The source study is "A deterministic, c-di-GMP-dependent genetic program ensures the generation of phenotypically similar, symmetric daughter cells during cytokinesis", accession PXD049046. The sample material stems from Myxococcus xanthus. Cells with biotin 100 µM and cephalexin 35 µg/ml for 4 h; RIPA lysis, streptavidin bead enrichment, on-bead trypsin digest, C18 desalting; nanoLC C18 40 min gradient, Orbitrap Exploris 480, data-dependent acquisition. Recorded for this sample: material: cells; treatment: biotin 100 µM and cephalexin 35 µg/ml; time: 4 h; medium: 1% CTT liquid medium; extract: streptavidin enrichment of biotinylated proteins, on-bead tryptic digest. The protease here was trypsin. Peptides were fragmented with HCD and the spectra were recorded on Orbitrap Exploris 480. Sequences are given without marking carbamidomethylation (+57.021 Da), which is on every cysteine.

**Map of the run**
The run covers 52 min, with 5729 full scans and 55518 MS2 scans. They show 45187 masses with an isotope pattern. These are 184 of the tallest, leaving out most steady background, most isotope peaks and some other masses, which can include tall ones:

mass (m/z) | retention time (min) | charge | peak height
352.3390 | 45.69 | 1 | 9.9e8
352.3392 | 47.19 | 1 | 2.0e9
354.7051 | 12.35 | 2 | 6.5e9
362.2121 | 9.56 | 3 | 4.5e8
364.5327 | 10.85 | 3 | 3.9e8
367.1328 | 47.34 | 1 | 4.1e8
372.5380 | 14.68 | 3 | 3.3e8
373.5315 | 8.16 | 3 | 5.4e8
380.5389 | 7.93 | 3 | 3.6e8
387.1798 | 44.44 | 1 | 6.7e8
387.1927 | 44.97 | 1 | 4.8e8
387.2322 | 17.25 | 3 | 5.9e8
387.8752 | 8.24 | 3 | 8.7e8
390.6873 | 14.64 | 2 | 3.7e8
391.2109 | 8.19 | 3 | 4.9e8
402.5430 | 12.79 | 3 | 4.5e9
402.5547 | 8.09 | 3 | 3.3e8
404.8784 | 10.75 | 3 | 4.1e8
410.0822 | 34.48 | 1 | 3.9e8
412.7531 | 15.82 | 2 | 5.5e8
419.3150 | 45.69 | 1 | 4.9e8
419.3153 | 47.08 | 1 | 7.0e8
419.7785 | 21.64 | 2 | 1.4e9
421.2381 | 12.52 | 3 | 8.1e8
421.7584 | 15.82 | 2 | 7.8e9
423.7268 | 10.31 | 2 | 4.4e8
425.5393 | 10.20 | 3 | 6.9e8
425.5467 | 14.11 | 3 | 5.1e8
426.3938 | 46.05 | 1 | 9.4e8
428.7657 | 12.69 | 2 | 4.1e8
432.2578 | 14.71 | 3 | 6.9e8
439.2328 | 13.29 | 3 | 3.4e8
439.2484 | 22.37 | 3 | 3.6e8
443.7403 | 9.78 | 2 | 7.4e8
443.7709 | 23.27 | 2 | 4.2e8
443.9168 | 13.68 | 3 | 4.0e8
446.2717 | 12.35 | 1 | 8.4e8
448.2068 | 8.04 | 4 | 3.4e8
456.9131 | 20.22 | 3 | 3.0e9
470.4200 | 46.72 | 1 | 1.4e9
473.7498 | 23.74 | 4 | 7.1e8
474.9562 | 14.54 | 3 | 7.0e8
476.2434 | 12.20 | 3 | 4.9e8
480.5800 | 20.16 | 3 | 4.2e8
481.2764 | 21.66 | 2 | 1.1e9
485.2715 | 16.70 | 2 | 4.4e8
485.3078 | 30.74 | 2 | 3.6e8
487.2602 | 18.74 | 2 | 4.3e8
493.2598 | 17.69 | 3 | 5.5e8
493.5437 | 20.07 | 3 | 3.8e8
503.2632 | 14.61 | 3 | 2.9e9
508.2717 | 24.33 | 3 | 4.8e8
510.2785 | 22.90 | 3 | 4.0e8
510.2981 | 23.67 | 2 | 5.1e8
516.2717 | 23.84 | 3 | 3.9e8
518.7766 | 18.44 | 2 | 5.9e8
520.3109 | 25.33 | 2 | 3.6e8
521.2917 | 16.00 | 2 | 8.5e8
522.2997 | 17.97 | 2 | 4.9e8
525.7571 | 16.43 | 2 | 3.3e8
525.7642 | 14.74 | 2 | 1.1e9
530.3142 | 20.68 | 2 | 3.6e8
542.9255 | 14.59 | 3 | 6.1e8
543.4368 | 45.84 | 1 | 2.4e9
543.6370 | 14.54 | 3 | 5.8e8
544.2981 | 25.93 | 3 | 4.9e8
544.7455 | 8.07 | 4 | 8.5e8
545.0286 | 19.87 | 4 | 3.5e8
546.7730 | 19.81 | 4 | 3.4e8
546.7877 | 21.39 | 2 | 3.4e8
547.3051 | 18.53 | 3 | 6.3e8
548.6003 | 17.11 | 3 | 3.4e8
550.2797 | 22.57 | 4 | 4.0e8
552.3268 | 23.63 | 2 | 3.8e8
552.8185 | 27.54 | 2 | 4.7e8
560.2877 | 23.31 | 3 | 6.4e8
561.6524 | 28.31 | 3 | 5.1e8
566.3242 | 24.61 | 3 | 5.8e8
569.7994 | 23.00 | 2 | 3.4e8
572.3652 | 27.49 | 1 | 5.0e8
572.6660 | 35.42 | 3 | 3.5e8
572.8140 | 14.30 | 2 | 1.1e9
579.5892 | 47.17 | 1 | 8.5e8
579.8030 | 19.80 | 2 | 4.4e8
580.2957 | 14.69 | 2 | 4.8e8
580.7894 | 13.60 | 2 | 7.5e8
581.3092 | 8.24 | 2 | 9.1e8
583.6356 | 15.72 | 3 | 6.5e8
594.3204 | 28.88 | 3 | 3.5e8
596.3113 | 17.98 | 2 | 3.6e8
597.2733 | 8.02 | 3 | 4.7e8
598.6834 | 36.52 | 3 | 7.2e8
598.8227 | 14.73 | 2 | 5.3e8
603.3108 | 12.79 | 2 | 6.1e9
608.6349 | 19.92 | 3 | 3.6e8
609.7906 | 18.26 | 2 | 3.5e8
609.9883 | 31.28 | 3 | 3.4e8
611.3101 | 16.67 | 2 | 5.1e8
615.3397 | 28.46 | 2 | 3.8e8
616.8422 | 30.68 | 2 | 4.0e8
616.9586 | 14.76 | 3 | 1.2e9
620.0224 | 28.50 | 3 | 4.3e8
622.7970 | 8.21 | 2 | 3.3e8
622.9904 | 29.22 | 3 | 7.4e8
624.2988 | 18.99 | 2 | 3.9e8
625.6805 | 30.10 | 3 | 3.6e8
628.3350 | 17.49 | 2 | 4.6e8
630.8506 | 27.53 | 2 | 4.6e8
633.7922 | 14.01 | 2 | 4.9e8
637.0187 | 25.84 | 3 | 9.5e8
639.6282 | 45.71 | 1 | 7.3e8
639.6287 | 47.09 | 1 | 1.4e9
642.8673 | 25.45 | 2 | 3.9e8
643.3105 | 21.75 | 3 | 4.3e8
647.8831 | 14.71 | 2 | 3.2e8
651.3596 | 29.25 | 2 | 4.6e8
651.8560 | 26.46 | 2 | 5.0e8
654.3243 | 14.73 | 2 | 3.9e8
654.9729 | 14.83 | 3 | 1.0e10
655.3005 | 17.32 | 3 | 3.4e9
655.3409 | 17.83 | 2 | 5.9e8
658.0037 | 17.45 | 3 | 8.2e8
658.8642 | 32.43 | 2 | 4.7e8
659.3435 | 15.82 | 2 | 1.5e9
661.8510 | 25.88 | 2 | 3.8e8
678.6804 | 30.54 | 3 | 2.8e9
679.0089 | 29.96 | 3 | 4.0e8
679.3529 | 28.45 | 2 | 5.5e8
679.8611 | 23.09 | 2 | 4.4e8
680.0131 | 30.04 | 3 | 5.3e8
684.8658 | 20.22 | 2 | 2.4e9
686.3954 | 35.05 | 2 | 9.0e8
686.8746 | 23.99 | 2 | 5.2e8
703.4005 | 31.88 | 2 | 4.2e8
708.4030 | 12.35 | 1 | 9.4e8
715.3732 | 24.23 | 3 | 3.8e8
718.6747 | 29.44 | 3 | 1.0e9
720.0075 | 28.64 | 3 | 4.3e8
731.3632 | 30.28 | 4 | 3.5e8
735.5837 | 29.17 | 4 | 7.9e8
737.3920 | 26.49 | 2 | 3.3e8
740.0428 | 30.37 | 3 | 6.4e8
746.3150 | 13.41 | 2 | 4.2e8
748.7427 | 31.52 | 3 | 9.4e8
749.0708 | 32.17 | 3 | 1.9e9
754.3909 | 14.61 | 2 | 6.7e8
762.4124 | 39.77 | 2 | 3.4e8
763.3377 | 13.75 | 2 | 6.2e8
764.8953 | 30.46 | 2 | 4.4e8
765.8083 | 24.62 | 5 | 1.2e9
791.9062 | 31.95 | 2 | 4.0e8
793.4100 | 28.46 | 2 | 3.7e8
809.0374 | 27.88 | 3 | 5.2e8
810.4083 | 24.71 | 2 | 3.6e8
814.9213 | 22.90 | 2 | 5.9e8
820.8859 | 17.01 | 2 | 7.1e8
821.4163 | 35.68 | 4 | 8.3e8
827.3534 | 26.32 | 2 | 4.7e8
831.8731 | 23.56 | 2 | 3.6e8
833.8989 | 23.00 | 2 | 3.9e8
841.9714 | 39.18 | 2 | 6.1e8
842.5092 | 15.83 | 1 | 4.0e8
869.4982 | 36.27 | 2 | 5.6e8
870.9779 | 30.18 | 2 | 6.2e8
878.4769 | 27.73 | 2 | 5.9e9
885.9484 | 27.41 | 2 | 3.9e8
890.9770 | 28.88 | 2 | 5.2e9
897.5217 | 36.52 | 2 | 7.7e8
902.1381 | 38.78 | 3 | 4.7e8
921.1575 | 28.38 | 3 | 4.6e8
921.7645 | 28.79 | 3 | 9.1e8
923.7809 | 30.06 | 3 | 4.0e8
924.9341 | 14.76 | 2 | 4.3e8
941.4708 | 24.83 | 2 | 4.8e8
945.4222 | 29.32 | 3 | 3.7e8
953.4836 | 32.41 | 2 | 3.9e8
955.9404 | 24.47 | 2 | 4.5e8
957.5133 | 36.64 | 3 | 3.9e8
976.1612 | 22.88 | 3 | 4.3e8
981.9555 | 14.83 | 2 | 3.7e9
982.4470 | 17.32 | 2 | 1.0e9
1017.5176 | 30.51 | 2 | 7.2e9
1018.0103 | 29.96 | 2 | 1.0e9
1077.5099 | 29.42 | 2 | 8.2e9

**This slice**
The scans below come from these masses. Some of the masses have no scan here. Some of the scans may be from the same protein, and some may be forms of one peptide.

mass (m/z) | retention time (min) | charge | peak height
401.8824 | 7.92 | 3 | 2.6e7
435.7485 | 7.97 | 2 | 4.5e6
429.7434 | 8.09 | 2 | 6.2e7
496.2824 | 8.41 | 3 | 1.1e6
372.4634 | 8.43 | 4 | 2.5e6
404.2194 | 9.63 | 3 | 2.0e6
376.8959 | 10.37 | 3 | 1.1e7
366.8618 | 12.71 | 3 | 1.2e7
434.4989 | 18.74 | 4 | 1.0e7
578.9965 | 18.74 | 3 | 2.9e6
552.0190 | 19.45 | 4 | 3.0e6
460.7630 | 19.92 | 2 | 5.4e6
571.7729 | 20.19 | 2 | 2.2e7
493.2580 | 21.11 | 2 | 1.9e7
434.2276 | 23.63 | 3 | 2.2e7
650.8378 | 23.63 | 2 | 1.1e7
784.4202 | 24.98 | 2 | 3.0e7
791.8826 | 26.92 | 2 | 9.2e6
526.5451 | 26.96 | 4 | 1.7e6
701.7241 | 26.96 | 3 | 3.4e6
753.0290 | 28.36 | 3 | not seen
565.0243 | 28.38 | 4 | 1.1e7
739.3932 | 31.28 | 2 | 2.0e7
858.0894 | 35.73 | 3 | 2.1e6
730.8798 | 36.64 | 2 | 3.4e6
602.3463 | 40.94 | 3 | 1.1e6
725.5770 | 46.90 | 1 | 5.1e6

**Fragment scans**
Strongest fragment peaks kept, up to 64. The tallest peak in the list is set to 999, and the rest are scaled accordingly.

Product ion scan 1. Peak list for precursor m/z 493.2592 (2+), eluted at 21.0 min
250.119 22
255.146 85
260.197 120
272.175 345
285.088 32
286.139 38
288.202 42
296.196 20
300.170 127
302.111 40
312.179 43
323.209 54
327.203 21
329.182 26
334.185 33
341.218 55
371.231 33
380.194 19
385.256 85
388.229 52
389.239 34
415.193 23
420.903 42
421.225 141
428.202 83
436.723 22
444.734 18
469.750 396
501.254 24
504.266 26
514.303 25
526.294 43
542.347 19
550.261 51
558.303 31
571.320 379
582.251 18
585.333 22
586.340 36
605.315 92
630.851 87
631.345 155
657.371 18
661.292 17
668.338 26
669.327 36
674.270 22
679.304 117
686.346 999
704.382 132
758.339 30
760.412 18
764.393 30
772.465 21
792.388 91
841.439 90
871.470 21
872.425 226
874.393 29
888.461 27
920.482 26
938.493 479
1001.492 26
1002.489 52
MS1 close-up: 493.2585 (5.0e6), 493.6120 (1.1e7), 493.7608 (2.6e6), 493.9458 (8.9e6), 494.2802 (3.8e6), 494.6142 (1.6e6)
Annotation:
272.175,y2
385.256,y3
514.303,y4
571.320,y5
686.346,y6
872.425,y7
300.170,b2
415.193,b3
255.146,y2-NH3
668.338,y6-H2O
669.327,y6-NH3
428.202,y7-NH3^2
302.111,WD internal
Best match: LWDGELPR
Confidence in the match: 0.99
Protein: Long-chain-fatty-acid CoA ligase (MXAN_1528, Q1DC43)
Probable second peptide in the scan: TVQVIPHVTDEIK [z=3] - y2 260.197, b3 329.182, y3 389.239, y4 504.266, y5 605.315, y6 704.382, y7 841.439, y8 938.493

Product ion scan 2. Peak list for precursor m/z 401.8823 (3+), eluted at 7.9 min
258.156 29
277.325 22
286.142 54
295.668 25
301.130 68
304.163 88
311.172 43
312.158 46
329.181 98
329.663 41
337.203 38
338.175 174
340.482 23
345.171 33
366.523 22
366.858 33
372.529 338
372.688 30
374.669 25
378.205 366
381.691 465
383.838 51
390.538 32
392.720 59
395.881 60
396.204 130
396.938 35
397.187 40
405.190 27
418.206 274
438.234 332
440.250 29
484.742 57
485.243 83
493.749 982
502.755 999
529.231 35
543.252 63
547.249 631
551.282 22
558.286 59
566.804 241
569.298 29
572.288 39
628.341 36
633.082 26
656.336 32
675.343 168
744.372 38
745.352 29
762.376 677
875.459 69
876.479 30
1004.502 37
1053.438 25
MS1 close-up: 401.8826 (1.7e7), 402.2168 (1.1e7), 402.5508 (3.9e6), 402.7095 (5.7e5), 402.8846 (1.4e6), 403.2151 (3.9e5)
Annotation:
304.163,y2
418.206,y3
547.249,y4
675.343,y5
338.175,y5^2
762.376,y6
381.691,y6^2
875.459,y7
438.234,y7^2
1004.502,y8
502.755,y8^2
566.804,y9^2
378.205,y9^3
329.181,b3
329.663,y5-NH3^2
744.372,y6-H2O
745.352,y6-NH3
372.688,y6-H2O^2
493.749,y8-H2O^2
558.286,y9-NH3^2
311.172,b3-H2O
312.158,b3-NH3
395.881,p-H2O^3
396.204,p-NH3^3
Best match: AKEISKENER
Confidence in the match: 0.99
Protein: Long-chain-fatty-acid CoA ligase (MXAN_1528, Q1DC43)

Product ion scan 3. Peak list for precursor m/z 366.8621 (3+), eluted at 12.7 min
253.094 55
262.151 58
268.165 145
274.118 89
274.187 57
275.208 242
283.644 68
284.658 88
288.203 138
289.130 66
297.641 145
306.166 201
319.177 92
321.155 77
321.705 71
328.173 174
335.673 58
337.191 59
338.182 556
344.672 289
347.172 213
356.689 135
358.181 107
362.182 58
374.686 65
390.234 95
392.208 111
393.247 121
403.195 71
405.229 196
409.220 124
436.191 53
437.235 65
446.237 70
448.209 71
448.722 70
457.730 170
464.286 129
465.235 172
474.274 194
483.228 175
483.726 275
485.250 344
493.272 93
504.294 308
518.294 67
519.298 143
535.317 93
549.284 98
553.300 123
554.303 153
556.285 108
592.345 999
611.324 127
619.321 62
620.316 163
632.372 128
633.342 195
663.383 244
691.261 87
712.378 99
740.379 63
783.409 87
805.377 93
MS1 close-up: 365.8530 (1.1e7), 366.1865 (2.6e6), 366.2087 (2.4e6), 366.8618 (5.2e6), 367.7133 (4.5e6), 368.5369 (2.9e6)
Annotation:
288.203,y2
611.324,y5
306.166,y5^2
712.378,y6
356.689,y6^2
783.409,y7
392.208,y7^2
457.730,y8^2
448.722,y8-H2O^2
Best match: ALMATHGELR
Confidence in the match: 0.90
Protein: Long-chain-fatty-acid CoA ligase (MXAN_1528, Q1DC43)
Probable second peptide in the scan: RGNHEVMVR [z=3] - y2 274.187, b3 328.173, y3 405.229, y4 504.294, y5 633.342

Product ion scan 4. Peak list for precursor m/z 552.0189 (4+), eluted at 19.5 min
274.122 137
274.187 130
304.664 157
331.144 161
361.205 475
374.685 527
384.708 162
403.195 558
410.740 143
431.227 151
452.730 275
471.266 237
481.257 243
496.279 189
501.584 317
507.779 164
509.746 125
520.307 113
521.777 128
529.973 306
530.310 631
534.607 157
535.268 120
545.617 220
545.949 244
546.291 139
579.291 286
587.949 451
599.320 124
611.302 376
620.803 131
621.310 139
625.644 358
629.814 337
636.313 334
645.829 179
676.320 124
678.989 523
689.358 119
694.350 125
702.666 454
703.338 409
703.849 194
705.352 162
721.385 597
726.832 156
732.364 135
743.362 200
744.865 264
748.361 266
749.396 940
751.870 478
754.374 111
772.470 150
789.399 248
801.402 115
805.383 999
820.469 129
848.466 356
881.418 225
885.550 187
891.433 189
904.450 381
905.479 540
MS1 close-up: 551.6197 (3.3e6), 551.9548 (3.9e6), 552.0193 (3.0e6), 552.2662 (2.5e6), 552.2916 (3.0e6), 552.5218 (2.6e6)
Annotation:
274.187,y2
471.266,y7^2
645.829,y10^2
751.870,y12^2
501.584,y12^3
801.402,y13^2
534.607,y13^3
881.418,y14^2
587.949,y14^3
625.644,y15^3
678.989,y16^3
702.666,y17^3
331.144,b3
384.708,y6-NH3^2
743.362,y12-NH3^2
Best match: VACLCVPDYADRPREEVR
Confidence in the match: 0.99
Protein: Long-chain-fatty-acid CoA ligase (MXAN_1528, Q1DC43)

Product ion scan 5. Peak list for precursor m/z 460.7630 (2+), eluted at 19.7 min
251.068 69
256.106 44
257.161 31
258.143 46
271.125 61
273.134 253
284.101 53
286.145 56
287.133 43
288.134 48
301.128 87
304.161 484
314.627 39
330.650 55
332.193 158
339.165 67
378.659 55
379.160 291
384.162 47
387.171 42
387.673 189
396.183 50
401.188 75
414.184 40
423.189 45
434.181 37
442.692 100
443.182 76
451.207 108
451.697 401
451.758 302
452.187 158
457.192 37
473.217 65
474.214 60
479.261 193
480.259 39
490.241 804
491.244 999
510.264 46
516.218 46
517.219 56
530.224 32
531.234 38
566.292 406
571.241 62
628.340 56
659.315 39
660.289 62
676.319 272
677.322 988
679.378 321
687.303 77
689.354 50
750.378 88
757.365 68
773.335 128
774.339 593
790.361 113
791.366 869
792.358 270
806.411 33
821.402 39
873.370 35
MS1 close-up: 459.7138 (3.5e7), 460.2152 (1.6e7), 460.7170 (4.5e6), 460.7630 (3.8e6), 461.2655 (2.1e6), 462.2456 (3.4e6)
Annotation:
332.193,y3
479.261,y4
566.292,y5
679.378,y6
257.161,y2-H2O
258.143,y2-NH3
628.340,b6-H2O
451.758,p-H2O^2
Best match: QLLSFGQK
Confidence in the match: 0.90
Protein: Long-chain-fatty-acid CoA ligase (MXAN_1528, Q1DC43)

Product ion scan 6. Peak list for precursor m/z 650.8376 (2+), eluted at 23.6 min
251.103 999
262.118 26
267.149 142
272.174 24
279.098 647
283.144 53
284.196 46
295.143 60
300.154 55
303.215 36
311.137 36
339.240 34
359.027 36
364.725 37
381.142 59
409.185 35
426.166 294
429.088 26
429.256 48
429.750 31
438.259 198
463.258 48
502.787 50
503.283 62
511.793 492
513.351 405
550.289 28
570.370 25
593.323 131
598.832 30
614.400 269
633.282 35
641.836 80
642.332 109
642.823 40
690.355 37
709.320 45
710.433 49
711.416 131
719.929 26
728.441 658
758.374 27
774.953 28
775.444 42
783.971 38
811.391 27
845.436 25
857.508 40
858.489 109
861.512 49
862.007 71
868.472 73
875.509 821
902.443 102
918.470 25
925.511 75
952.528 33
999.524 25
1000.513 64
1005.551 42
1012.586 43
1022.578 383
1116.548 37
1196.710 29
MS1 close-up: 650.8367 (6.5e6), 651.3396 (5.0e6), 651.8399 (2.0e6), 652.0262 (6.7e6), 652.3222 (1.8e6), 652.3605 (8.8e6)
Annotation:
303.215,y2
513.351,y4
614.400,y5
728.441,y6
364.725,y6^2
875.509,y7
438.259,y7^2
1022.578,y8
511.793,y8^2
593.323,y9^2
279.098,b2
426.166,b3
710.433,y6-H2O
711.416,y6-NH3
858.489,y7-NH3
429.256,y7-H2O^2
429.750,y7-NH3^2
1005.551,y8-NH3
502.787,y8-H2O^2
503.283,y8-NH3^2
251.103,a2
641.836,p-H2O^2
262.118,FN internal
267.149,FF-CO internal
283.144,YF-CO internal
295.143,FF internal
311.137,YF internal
339.240,PLK internal
409.185,FFN internal
642.332,p-H2O^2+i
Best match: DYFFNTPLKR
Confidence in the match: 0.99
Protein: Long-chain-fatty-acid CoA ligase (MXAN_1528, Q1DC43)

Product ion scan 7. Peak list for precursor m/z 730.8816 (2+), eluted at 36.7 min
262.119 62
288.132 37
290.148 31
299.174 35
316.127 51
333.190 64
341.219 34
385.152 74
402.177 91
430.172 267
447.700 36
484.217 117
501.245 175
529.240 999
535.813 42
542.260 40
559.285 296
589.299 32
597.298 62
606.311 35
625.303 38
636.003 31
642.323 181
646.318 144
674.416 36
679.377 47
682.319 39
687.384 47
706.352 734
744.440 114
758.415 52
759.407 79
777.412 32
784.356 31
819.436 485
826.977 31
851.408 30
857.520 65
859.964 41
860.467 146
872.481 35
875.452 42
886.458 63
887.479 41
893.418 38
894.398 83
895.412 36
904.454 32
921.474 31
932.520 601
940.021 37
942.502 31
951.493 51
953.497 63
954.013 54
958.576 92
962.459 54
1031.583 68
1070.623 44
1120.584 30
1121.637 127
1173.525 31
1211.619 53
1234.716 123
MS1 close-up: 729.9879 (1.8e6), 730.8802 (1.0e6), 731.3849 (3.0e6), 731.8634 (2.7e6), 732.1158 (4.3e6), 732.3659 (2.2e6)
Annotation:
333.190,y3
559.285,y5
706.352,y6
819.436,y7
932.520,y8
1031.583,y9
316.127,b3
430.172,b4
529.240,b5
642.323,b6
542.260,y5-NH3
625.303,b6-NH3
288.132,a3
402.177,a4
501.245,a5
262.119,FN internal
Best match: [-17.0265]-QGFNVLIFPEGTR
Confidence in the match: 0.99
Protein: Long-chain-fatty-acid CoA ligase (MXAN_1528, Q1DC43)

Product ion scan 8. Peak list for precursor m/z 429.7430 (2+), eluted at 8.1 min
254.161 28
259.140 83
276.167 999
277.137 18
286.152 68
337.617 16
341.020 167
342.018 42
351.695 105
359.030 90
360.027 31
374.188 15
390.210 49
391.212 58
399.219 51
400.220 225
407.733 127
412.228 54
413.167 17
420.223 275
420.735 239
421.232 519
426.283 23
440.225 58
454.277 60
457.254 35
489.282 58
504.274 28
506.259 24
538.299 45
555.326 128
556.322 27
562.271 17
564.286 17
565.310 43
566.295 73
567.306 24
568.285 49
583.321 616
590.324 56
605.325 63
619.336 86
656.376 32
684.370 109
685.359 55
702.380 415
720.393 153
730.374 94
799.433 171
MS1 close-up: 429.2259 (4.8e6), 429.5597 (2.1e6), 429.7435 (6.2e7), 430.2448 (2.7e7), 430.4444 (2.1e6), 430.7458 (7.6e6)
Annotation:
276.167,y2
504.274,y4
605.325,y5
702.380,y6
351.695,y6^2
254.161,b2
454.277,b4
583.321,b5
684.370,b6
259.140,y2-NH3
685.359,y6-NH3
565.310,b5-H2O
566.295,b5-NH3
426.283,a4
555.326,a5
656.376,a6
420.735,p-H2O^2
421.232,p-NH3^2
Best match: RPTVETR
Confidence in the match: 0.99
Protein: Long-chain-fatty-acid CoA ligase (MXAN_1528, Q1DC43)
Probable second peptide in the scan: REPGQQTVNTR [z=3] - b2 286.152, y3 390.210, b4 440.225, y4 489.282, b5 568.285, y5 590.324

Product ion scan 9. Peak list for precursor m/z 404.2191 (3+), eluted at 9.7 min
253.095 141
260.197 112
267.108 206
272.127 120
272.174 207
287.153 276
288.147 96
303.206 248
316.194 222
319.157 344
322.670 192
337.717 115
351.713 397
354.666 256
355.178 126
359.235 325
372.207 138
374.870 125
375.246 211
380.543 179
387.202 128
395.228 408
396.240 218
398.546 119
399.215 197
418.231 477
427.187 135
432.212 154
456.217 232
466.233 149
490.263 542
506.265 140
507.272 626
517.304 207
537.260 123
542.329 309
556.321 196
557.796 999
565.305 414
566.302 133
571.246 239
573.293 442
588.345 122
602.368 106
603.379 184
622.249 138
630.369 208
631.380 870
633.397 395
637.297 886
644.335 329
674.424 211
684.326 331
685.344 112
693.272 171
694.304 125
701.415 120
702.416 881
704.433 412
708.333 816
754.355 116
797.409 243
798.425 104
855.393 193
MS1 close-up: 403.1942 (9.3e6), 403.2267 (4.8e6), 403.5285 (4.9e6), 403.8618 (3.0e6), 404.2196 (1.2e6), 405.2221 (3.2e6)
Annotation:
319.157,y3
456.217,y4
571.246,y5
684.326,y6
797.409,y7
399.215,y7^2
506.265,y9^2
398.546,p-NH3^3
Best match: AKDVIIDHN[+0.9840]GK
Confidence in the match: 0.55
Also possible: other (0.45)
Protein: Long-chain-fatty-acid CoA ligase (MXAN_1528, Q1DC43), if the peptide is right

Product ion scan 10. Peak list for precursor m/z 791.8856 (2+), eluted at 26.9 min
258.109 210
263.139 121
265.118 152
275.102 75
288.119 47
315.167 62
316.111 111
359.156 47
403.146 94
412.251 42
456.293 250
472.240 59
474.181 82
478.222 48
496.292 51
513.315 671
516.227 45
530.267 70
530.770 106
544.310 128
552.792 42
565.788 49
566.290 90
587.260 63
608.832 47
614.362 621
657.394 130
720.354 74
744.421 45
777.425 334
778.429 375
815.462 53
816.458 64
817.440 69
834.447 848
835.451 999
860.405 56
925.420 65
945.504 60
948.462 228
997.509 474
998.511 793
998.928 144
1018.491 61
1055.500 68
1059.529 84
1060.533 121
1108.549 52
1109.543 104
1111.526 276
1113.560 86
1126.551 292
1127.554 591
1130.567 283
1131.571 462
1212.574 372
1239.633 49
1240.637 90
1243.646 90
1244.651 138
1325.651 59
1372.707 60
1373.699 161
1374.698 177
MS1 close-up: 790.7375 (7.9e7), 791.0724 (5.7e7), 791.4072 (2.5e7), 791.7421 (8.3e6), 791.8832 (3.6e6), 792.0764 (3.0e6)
Annotation:
478.222,y4
720.354,y6
948.462,y8
1111.526,y9
1212.574,y10
1325.651,y11
258.109,b3
472.240,b5
Best match: GAEITYIDELTSDR
Confidence in the match: 0.90
Protein: Long-chain-fatty-acid CoA ligase (MXAN_1528, Q1DC43)
Probable second peptide in the scan: TKGTGVISAEDAIEYGYTGPALR [z=3] - y4 456.293, y5 513.315, b6 544.310, y6 614.362, b7 657.394, b8 744.421, y7 777.425, b9 815.462, y8 834.447, y9 997.509, b11 1059.529, y10 1126.551, b12 1130.567, y11 1239.633, b13 1243.646

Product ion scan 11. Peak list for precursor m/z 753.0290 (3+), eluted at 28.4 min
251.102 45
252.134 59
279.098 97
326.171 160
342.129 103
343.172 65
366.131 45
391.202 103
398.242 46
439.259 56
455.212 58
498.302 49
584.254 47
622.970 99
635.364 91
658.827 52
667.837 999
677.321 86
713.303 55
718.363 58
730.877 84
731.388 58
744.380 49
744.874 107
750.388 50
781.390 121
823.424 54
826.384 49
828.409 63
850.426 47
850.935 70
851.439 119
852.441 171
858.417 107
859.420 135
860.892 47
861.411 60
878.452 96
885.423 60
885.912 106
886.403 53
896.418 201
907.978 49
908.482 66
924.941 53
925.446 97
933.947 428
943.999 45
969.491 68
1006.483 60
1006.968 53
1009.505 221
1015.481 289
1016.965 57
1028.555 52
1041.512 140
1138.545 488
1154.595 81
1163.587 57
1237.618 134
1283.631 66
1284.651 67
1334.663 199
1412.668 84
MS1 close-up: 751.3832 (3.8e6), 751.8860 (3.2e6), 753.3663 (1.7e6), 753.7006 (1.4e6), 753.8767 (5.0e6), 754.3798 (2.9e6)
Annotation:
498.302,y4
635.364,y5
750.388,y6
878.452,y7
1041.512,y8
1154.595,y9
1283.631,y10
1412.668,y11
885.423,y14^2
933.947,y15^2
622.970,y15^3
1015.481,y16^2
677.321,y16^3
391.202,b3
861.411,y7-NH3
924.941,y15-H2O^2
925.446,y15-NH3^2
1006.483,y16-H2O^2
1006.968,y16-NH3^2
342.129,PDE internal
455.212,PDEL internal
584.254,PDELE internal
713.303,PDELEE internal
Best match: NIYPDELEELYQDHTHIK
Confidence in the match: 0.99
Protein: Long-chain-fatty-acid CoA ligase (MXAN_1528, Q1DC43)
Probable second peptide in the scan: ATPVELDFMQVEK [z=2] - y6 781.390, y7 896.418, y8 1009.505, y9 1138.545, y10 1237.618, y11 1334.663

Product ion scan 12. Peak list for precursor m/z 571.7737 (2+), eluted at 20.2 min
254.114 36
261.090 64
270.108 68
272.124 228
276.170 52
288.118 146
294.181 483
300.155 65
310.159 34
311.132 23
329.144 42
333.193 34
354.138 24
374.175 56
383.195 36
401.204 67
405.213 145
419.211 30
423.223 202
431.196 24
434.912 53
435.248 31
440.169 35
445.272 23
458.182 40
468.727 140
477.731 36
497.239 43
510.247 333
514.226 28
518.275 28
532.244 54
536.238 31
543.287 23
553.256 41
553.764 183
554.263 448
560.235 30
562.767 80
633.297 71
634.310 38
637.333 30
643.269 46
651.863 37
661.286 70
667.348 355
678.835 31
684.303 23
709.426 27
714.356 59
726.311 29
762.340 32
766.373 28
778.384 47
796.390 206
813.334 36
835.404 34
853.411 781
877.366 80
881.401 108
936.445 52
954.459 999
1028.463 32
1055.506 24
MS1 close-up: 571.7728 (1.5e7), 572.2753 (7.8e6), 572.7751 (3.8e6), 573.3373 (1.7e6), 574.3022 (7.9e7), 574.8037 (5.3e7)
Annotation:
294.181,y2
423.223,y3
554.263,y4
667.348,y5
796.390,y6
853.411,y7
954.459,y8
477.731,y8^2
1055.506,y9
276.170,y2-H2O
405.213,y3-H2O
778.384,y6-H2O
835.404,y7-H2O
936.445,y8-H2O
468.727,y8-H2O^2
272.124,b3-H2O
329.144,b4-H2O
562.767,p-H2O^2
261.090,ME internal
270.108,TGE-H2O internal
288.118,TGE internal
300.155,GEL internal
374.175,ELM internal
401.204,TGEL internal
431.196,GELM internal
Best match: STTGELMEFK
Confidence in the match: 0.99
Protein: Long-chain-fatty-acid CoA ligase (MXAN_1528, Q1DC43)

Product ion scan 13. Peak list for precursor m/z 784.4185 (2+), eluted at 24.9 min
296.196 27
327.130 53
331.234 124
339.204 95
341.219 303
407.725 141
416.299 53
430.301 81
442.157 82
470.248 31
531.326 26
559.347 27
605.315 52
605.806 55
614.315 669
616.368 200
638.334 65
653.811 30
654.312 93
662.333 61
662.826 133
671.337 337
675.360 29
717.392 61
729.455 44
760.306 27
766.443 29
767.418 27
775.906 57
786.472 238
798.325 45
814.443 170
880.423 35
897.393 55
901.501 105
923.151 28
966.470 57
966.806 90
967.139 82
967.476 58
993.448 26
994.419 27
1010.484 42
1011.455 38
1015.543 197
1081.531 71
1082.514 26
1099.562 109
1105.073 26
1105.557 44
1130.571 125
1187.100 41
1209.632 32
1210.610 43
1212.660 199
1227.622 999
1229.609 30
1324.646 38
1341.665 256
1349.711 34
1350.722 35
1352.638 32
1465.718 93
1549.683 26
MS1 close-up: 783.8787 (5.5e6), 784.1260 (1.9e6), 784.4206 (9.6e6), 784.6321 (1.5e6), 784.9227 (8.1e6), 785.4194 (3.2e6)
Annotation:
331.234,y3
430.301,y4
559.347,y5
616.368,y6
729.455,y7
786.472,y8
901.501,y9
1015.543,y10
1130.571,y11
1227.622,y12
614.315,y12^2
1341.665,y13
671.337,y13^2
341.219,b3
605.315,y12-H2O^2
605.806,y12-NH3^2
1324.646,y13-NH3
662.333,y13-H2O^2
662.826,y13-NH3^2
775.906,p-NH3^2
327.130,NPD internal
442.157,PDND internal
Best match: ILNPDNDGLGEVLAK
Confidence in the match: 0.99
Protein: Long-chain-fatty-acid CoA ligase (MXAN_1528, Q1DC43)

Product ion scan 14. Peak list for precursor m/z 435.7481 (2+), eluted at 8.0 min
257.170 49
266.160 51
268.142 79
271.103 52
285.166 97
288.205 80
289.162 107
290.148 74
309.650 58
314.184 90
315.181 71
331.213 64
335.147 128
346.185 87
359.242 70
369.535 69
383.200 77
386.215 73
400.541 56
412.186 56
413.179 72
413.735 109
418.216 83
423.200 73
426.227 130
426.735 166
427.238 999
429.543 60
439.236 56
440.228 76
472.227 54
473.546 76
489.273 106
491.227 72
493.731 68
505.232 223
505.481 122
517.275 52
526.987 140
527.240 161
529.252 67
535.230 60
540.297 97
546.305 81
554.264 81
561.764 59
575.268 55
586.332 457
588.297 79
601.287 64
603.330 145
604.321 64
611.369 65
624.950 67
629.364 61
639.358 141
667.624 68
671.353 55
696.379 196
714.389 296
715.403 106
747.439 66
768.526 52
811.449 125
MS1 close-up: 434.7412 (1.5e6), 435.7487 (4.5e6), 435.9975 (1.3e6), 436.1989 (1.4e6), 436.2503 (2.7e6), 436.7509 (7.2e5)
Annotation:
331.213,y3
489.273,y5
586.332,y6
714.389,y7
285.166,b2
439.236,b4
540.297,b5
639.358,b6
696.379,b7
314.184,y3-NH3
268.142,b2-NH3
257.170,a2
427.238,p-NH3^2
Best match: RQPGTVGR
Confidence in the match: 0.99
Protein: Long-chain-fatty-acid CoA ligase (MXAN_1528, Q1DC43)

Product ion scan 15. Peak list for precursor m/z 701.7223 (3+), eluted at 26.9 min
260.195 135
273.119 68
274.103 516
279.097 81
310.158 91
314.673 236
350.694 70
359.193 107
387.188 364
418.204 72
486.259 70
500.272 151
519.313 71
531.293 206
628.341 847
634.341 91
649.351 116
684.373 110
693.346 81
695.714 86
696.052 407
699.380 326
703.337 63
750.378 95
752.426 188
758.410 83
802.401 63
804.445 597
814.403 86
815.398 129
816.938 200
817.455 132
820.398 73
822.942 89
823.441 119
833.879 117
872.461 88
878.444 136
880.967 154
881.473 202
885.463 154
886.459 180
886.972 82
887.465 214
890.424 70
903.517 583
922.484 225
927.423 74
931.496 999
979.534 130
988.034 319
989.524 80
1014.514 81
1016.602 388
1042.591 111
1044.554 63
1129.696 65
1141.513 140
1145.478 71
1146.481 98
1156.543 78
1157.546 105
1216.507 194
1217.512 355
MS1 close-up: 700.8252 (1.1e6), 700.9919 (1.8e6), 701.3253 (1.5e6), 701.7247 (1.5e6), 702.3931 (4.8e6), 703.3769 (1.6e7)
Annotation:
260.195,y2
1042.591,y9
752.426,y13^2
816.938,y14^2
880.967,y15^2
931.496,y16^2
988.034,y17^2
531.293,b9^2
628.341,b11^2
758.410,b13^2
822.942,b14^2
886.972,b15^2
922.484,b16^2
872.461,y15-NH3^2
979.534,y17-NH3^2
887.465,b8-H2O
1044.554,b9-NH3
878.444,b15-NH3^2
695.714,p-H2O^3
696.052,p-NH3^3
823.441,b14^2+i
881.473,y15^2+i
Best match: KITQEFASRPPFIEQALK
Confidence in the match: 0.99
Protein: Long-chain-fatty-acid CoA ligase (MXAN_1528, Q1DC43)

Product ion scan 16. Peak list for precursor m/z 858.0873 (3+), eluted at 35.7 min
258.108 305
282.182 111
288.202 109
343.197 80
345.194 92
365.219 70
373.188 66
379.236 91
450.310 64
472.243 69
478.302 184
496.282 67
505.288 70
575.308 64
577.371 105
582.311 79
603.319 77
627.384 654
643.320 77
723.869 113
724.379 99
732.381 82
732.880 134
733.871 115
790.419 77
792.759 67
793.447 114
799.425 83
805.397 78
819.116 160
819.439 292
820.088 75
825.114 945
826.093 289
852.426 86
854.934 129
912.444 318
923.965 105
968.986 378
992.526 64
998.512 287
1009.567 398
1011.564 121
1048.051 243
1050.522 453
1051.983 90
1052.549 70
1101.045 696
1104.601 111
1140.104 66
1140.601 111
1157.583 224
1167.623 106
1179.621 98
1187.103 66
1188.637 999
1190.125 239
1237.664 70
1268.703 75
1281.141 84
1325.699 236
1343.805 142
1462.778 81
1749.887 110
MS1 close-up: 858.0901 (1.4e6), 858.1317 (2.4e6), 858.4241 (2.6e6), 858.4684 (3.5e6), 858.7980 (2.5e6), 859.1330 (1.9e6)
Annotation:
582.311,y10^2
733.871,y13^2
790.419,y14^2
854.934,y15^2
912.444,y16^2
968.986,y17^2
1050.522,y18^2
1101.045,y19^2
1157.583,y20^2
258.108,b3
472.243,b5
Best match: GAEITYIDELTSDRLGEVFETGR at M+1
Confidence in the match: 0.90
Protein: Long-chain-fatty-acid CoA ligase (MXAN_1528, Q1DC43)

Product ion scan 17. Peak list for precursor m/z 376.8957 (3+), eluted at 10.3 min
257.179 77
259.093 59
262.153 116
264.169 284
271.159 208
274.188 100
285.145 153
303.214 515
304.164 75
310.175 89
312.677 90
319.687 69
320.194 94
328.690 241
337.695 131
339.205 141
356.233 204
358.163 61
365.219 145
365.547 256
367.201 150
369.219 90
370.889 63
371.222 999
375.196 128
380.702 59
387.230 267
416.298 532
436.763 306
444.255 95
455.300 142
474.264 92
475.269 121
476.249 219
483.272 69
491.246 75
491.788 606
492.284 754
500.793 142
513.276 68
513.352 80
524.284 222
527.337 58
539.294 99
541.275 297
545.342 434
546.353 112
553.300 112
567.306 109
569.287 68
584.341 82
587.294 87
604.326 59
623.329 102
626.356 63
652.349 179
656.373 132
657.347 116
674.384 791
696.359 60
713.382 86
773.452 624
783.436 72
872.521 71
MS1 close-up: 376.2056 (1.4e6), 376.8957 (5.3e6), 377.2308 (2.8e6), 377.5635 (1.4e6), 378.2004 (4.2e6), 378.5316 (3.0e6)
Annotation:
303.214,y2
416.298,y3
545.342,y4
674.384,y5
337.695,y5^2
773.452,y6
387.230,y6^2
872.521,y7
436.763,y7^2
500.793,y8^2
356.233,b3
455.300,b4
584.341,b5
713.382,b6
264.169,y4-H2O^2
656.373,y5-H2O
328.690,y5-H2O^2
491.788,y8-H2O^2
492.284,y8-NH3^2
339.205,b3-NH3
696.359,b6-NH3
370.889,p-H2O^3
371.222,p-NH3^3
259.093,EE internal
358.163,VEE internal
Best match: KQVVEELKR
Confidence in the match: 0.99
Protein: Long-chain-fatty-acid CoA ligase (MXAN_1528, Q1DC43)

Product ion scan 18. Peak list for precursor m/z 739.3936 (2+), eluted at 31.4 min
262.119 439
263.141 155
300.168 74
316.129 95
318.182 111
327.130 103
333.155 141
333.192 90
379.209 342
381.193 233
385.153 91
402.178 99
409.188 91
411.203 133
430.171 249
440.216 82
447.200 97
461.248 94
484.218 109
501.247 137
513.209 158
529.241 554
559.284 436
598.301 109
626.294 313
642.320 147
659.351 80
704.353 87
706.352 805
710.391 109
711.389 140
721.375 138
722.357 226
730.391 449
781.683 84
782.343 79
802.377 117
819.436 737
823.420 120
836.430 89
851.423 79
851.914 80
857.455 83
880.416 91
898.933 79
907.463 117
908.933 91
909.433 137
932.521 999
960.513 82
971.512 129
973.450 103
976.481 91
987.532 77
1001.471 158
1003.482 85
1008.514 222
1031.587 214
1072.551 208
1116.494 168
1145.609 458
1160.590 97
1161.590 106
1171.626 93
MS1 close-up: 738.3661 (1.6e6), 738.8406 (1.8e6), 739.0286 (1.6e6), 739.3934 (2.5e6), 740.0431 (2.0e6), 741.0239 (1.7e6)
Compared with scan 7, this peptide measures about 17.02 Da heavier. The peaks in common include that scan's y3, y5, y6, y7, y8 and y9. Shifted by that mass: scan 7's b3 to 333.155, b4 to 447.200, b6 to 659.351.
Annotation:
333.192,y3
559.284,y5
706.352,y6
819.436,y7
932.521,y8
1031.587,y9
333.155,b3
447.200,b4
659.351,b6
1145.609,b10
316.129,b3-NH3
430.171,b4-NH3
529.241,b5-NH3
642.320,b6-NH3
730.391,p-H2O^2
262.119,FN internal
Best match: QGFNVLIFPEGTR
Confidence in the match: 0.99
Protein: Long-chain-fatty-acid CoA ligase (MXAN_1528, Q1DC43)
Probable second peptide in the scan: VLFVNEDTEVTNFGEHLVR [z=3] - y6 710.391, y8 971.512, y9 1072.551, y10 1171.626

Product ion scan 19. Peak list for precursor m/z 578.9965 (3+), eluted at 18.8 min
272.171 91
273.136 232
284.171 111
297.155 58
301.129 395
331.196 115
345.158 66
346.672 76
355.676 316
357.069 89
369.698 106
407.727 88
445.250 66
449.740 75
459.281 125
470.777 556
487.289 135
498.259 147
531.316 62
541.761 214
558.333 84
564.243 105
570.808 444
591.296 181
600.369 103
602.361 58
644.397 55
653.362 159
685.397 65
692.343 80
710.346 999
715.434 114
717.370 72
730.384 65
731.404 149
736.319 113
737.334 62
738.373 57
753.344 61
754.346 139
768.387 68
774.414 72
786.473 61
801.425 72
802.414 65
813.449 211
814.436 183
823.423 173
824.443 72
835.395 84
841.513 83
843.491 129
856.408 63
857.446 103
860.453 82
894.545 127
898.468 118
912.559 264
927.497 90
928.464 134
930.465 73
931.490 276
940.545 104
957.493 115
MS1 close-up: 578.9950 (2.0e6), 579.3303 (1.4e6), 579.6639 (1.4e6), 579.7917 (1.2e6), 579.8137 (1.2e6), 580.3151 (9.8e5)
Annotation:
284.171,y2
710.346,y6
355.676,y6^2
823.423,y7
841.513,b9
912.559,b10
692.343,y6-H2O
346.672,y6-H2O^2
894.545,b10-H2O
564.243,PDDVH internal
Best match: IKVIVSGGSALPDDVHK
Confidence in the match: 0.90
Protein: Long-chain-fatty-acid CoA ligase (MXAN_1528, Q1DC43)

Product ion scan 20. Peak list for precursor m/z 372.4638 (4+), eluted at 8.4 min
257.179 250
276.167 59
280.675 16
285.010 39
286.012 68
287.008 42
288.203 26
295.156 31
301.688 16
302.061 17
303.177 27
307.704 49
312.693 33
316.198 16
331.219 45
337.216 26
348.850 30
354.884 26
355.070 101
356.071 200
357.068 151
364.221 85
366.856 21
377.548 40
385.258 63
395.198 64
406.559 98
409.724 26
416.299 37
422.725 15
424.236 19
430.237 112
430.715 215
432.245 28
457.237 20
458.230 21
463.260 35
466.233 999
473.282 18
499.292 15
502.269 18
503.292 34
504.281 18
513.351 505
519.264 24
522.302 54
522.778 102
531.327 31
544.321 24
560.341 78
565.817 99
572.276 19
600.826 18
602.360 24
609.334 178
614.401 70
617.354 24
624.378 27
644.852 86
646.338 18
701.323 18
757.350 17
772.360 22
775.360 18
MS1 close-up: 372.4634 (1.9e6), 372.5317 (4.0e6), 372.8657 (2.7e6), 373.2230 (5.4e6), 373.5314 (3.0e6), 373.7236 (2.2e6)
Annotation:
276.167,y2
504.281,y4
522.302,y9^2
565.817,y10^2
377.548,y10^3
609.334,y11^2
406.559,y11^3
644.852,y12^2
430.237,y12^3
463.260,y13^3
600.826,y11-NH3^2
Best match: VVASSGKRPTVETR
Confidence in the match: 0.99
Protein: Long-chain-fatty-acid CoA ligase (MXAN_1528, Q1DC43)

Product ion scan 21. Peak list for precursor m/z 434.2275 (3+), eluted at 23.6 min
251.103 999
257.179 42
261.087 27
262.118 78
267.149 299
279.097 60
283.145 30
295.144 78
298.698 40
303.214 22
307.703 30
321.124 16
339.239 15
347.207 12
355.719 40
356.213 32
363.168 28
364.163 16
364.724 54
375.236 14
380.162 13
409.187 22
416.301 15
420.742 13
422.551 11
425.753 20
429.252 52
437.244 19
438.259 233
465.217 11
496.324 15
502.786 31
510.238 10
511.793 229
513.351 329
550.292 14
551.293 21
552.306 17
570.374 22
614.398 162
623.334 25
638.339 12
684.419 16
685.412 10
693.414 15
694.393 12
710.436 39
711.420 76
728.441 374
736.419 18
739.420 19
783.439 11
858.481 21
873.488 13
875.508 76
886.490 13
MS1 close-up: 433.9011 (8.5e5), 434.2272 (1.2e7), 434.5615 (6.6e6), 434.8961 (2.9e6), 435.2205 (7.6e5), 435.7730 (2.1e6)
Same neutral mass as scan 6, in a different charge state and at about the same time. Shared peaks include scan 6's y2, y4, y5, y6, y6^2, y7, y7^2 and y8^2.
Annotation:
303.214,y2
416.301,y3
513.351,y4
257.179,y4^2
614.398,y5
307.703,y5^2
728.441,y6
364.724,y6^2
875.508,y7
438.259,y7^2
511.793,y8^2
279.097,b2
496.324,y4-NH3
298.698,y5-H2O^2
710.436,y6-H2O
711.420,y6-NH3
355.719,y6-H2O^2
356.213,y6-NH3^2
858.481,y7-NH3
429.252,y7-H2O^2
502.786,y8-H2O^2
261.087,b2-H2O
251.103,a2
262.118,FN internal
267.149,FF-CO internal
295.144,FF internal
339.239,PLK internal
363.168,FNT internal
409.187,FFN internal
510.238,FFNT internal
Best match: DYFFNTPLKR
Confidence in the match: 0.99
Protein: Long-chain-fatty-acid CoA ligase (MXAN_1528, Q1DC43)

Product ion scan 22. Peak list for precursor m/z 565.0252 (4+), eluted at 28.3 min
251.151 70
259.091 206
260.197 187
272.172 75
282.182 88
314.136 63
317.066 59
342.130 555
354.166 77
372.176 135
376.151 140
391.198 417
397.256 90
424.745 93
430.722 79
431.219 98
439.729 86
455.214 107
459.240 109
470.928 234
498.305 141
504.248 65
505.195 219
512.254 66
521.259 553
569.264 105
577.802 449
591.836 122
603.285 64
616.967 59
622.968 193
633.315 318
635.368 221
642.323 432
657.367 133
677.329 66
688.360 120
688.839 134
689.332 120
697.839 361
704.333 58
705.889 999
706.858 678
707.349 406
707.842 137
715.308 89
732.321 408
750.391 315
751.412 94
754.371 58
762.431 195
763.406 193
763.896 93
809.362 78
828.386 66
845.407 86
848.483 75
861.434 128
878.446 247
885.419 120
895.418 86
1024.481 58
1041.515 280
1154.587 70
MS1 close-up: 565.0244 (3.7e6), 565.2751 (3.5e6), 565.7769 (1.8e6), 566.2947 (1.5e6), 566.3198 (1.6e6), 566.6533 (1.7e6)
Same neutral mass as scan 11, in a different charge state and at about the same time. Recurring here: that scan's y5, y6, y7, y8, y9, y14^2, y15^3 and y16^3.
Annotation:
260.197,y2
397.256,y3
498.305,y4
635.368,y5
750.391,y6
878.446,y7
439.729,y7^2
1041.515,y8
521.259,y8^2
1154.587,y9
577.802,y9^2
642.323,y10^2
885.419,y14^2
622.968,y15^3
677.329,y16^3
391.198,b3
603.285,b5
732.321,b6
845.407,b7
704.333,b17^3
430.722,y7-H2O^2
431.219,y7-NH3^2
1024.481,y8-NH3
512.254,y8-H2O^2
633.315,y10-H2O^2
697.839,y11-H2O^2
828.386,b7-NH3
251.151,HI internal
259.091,EE internal
342.130,PDE internal
354.166,ELE-H2O internal
372.176,ELE internal
376.151,YPD internal
455.214,PDEL internal
505.195,YPDE internal
Best match: NIYPDELEELYQDHTHIK
Confidence in the match: 0.99
Protein: Long-chain-fatty-acid CoA ligase (MXAN_1528, Q1DC43)

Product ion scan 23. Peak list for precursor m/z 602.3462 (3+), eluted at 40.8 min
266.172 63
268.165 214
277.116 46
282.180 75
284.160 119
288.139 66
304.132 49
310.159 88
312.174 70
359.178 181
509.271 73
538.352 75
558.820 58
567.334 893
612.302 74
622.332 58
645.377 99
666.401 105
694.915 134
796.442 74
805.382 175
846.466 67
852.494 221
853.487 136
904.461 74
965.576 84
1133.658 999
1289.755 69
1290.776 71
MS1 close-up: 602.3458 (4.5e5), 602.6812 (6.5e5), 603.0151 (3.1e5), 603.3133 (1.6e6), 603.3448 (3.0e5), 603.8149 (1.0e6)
Annotation:
312.174,y2
538.352,y4
666.401,y5
852.494,y6
965.576,y7
1133.658,y9
567.334,y9^2
1289.755,y11
645.377,y11^2
694.915,y12^2
846.466,y15^2
558.820,y9-NH3^2
268.165,b3-H2O
282.180,PAL internal
288.139,MVG internal
304.132,TAM internal
359.178,AMVG internal
Best match: ITAMVGVPALWQLLHR
Confidence in the match: 0.99
Protein: Long-chain-fatty-acid CoA ligase (MXAN_1528, Q1DC43)

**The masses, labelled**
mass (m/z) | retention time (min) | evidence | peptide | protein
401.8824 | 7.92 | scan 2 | AKEISKENER | Long-chain-fatty-acid CoA ligase (Q1DC43)
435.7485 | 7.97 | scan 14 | RQPGTVGR | Long-chain-fatty-acid CoA ligase (Q1DC43)
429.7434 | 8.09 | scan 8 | RPTVETR | Long-chain-fatty-acid CoA ligase (Q1DC43)
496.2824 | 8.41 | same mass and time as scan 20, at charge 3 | VVASSGKRPTVETR | Long-chain-fatty-acid CoA ligase (Q1DC43)
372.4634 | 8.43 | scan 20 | VVASSGKRPTVETR | Long-chain-fatty-acid CoA ligase (Q1DC43)
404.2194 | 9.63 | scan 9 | AKDVIIDHN[+0.9840]GK (uncertain) | Long-chain-fatty-acid CoA ligase (Q1DC43), if the peptide is right
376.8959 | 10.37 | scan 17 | KQVVEELKR | Long-chain-fatty-acid CoA ligase (Q1DC43)
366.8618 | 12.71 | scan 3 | ALMATHGELR | Long-chain-fatty-acid CoA ligase (Q1DC43)
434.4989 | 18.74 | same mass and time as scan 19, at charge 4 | IKVIVSGGSALPDDVHK | Long-chain-fatty-acid CoA ligase (Q1DC43)
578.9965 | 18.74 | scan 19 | IKVIVSGGSALPDDVHK | Long-chain-fatty-acid CoA ligase (Q1DC43)
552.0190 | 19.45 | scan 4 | VACLCVPDYADRPREEVR | Long-chain-fatty-acid CoA ligase (Q1DC43)
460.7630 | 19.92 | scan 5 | QLLSFGQK | Long-chain-fatty-acid CoA ligase (Q1DC43)
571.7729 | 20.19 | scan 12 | STTGELMEFK | Long-chain-fatty-acid CoA ligase (Q1DC43)
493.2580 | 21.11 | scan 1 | LWDGELPR | Long-chain-fatty-acid CoA ligase (Q1DC43)
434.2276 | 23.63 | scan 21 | DYFFNTPLKR | Long-chain-fatty-acid CoA ligase (Q1DC43)
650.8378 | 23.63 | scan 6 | DYFFNTPLKR | Long-chain-fatty-acid CoA ligase (Q1DC43)
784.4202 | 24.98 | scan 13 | ILNPDNDGLGEVLAK | Long-chain-fatty-acid CoA ligase (Q1DC43)
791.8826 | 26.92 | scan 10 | GAEITYIDELTSDR | Long-chain-fatty-acid CoA ligase (Q1DC43)
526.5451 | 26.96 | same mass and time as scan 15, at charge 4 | KITQEFASRPPFIEQALK | Long-chain-fatty-acid CoA ligase (Q1DC43)
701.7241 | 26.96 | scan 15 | KITQEFASRPPFIEQALK | Long-chain-fatty-acid CoA ligase (Q1DC43)
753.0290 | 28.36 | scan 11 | NIYPDELEELYQDHTHIK | Long-chain-fatty-acid CoA ligase (Q1DC43)
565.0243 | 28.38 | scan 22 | NIYPDELEELYQDHTHIK | Long-chain-fatty-acid CoA ligase (Q1DC43)
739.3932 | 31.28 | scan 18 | QGFNVLIFPEGTR | Long-chain-fatty-acid CoA ligase (Q1DC43)
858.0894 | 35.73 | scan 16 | GAEITYIDELTSDRLGEVFETGR at M+1 | Long-chain-fatty-acid CoA ligase (Q1DC43)
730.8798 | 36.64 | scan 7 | [-17.0265]-QGFNVLIFPEGTR | Long-chain-fatty-acid CoA ligase (Q1DC43)
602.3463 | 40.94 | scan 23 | ITAMVGVPALWQLLHR | Long-chain-fatty-acid CoA ligase (Q1DC43)
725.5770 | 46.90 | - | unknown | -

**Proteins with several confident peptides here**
- Scans 1, 2, 3, 4, 5, 6, 7, 8, 10, 11, 12, 13, 14, 15, 16, 17, 18, 19, 20, 21, 22 and 23: 19 peptides of Long-chain-fatty-acid CoA ligase (MXAN_1528, Q1DC43). These scans cover residues 783-849, 872-888, 919-926, 935-949, 1004-1021, 1037-1054, 1079-1086, 1095-1103, 1194-1217, 1235-1242, 1298-1307 and 1338-1360 of its 1470 residues. Scan 9 may belong here too.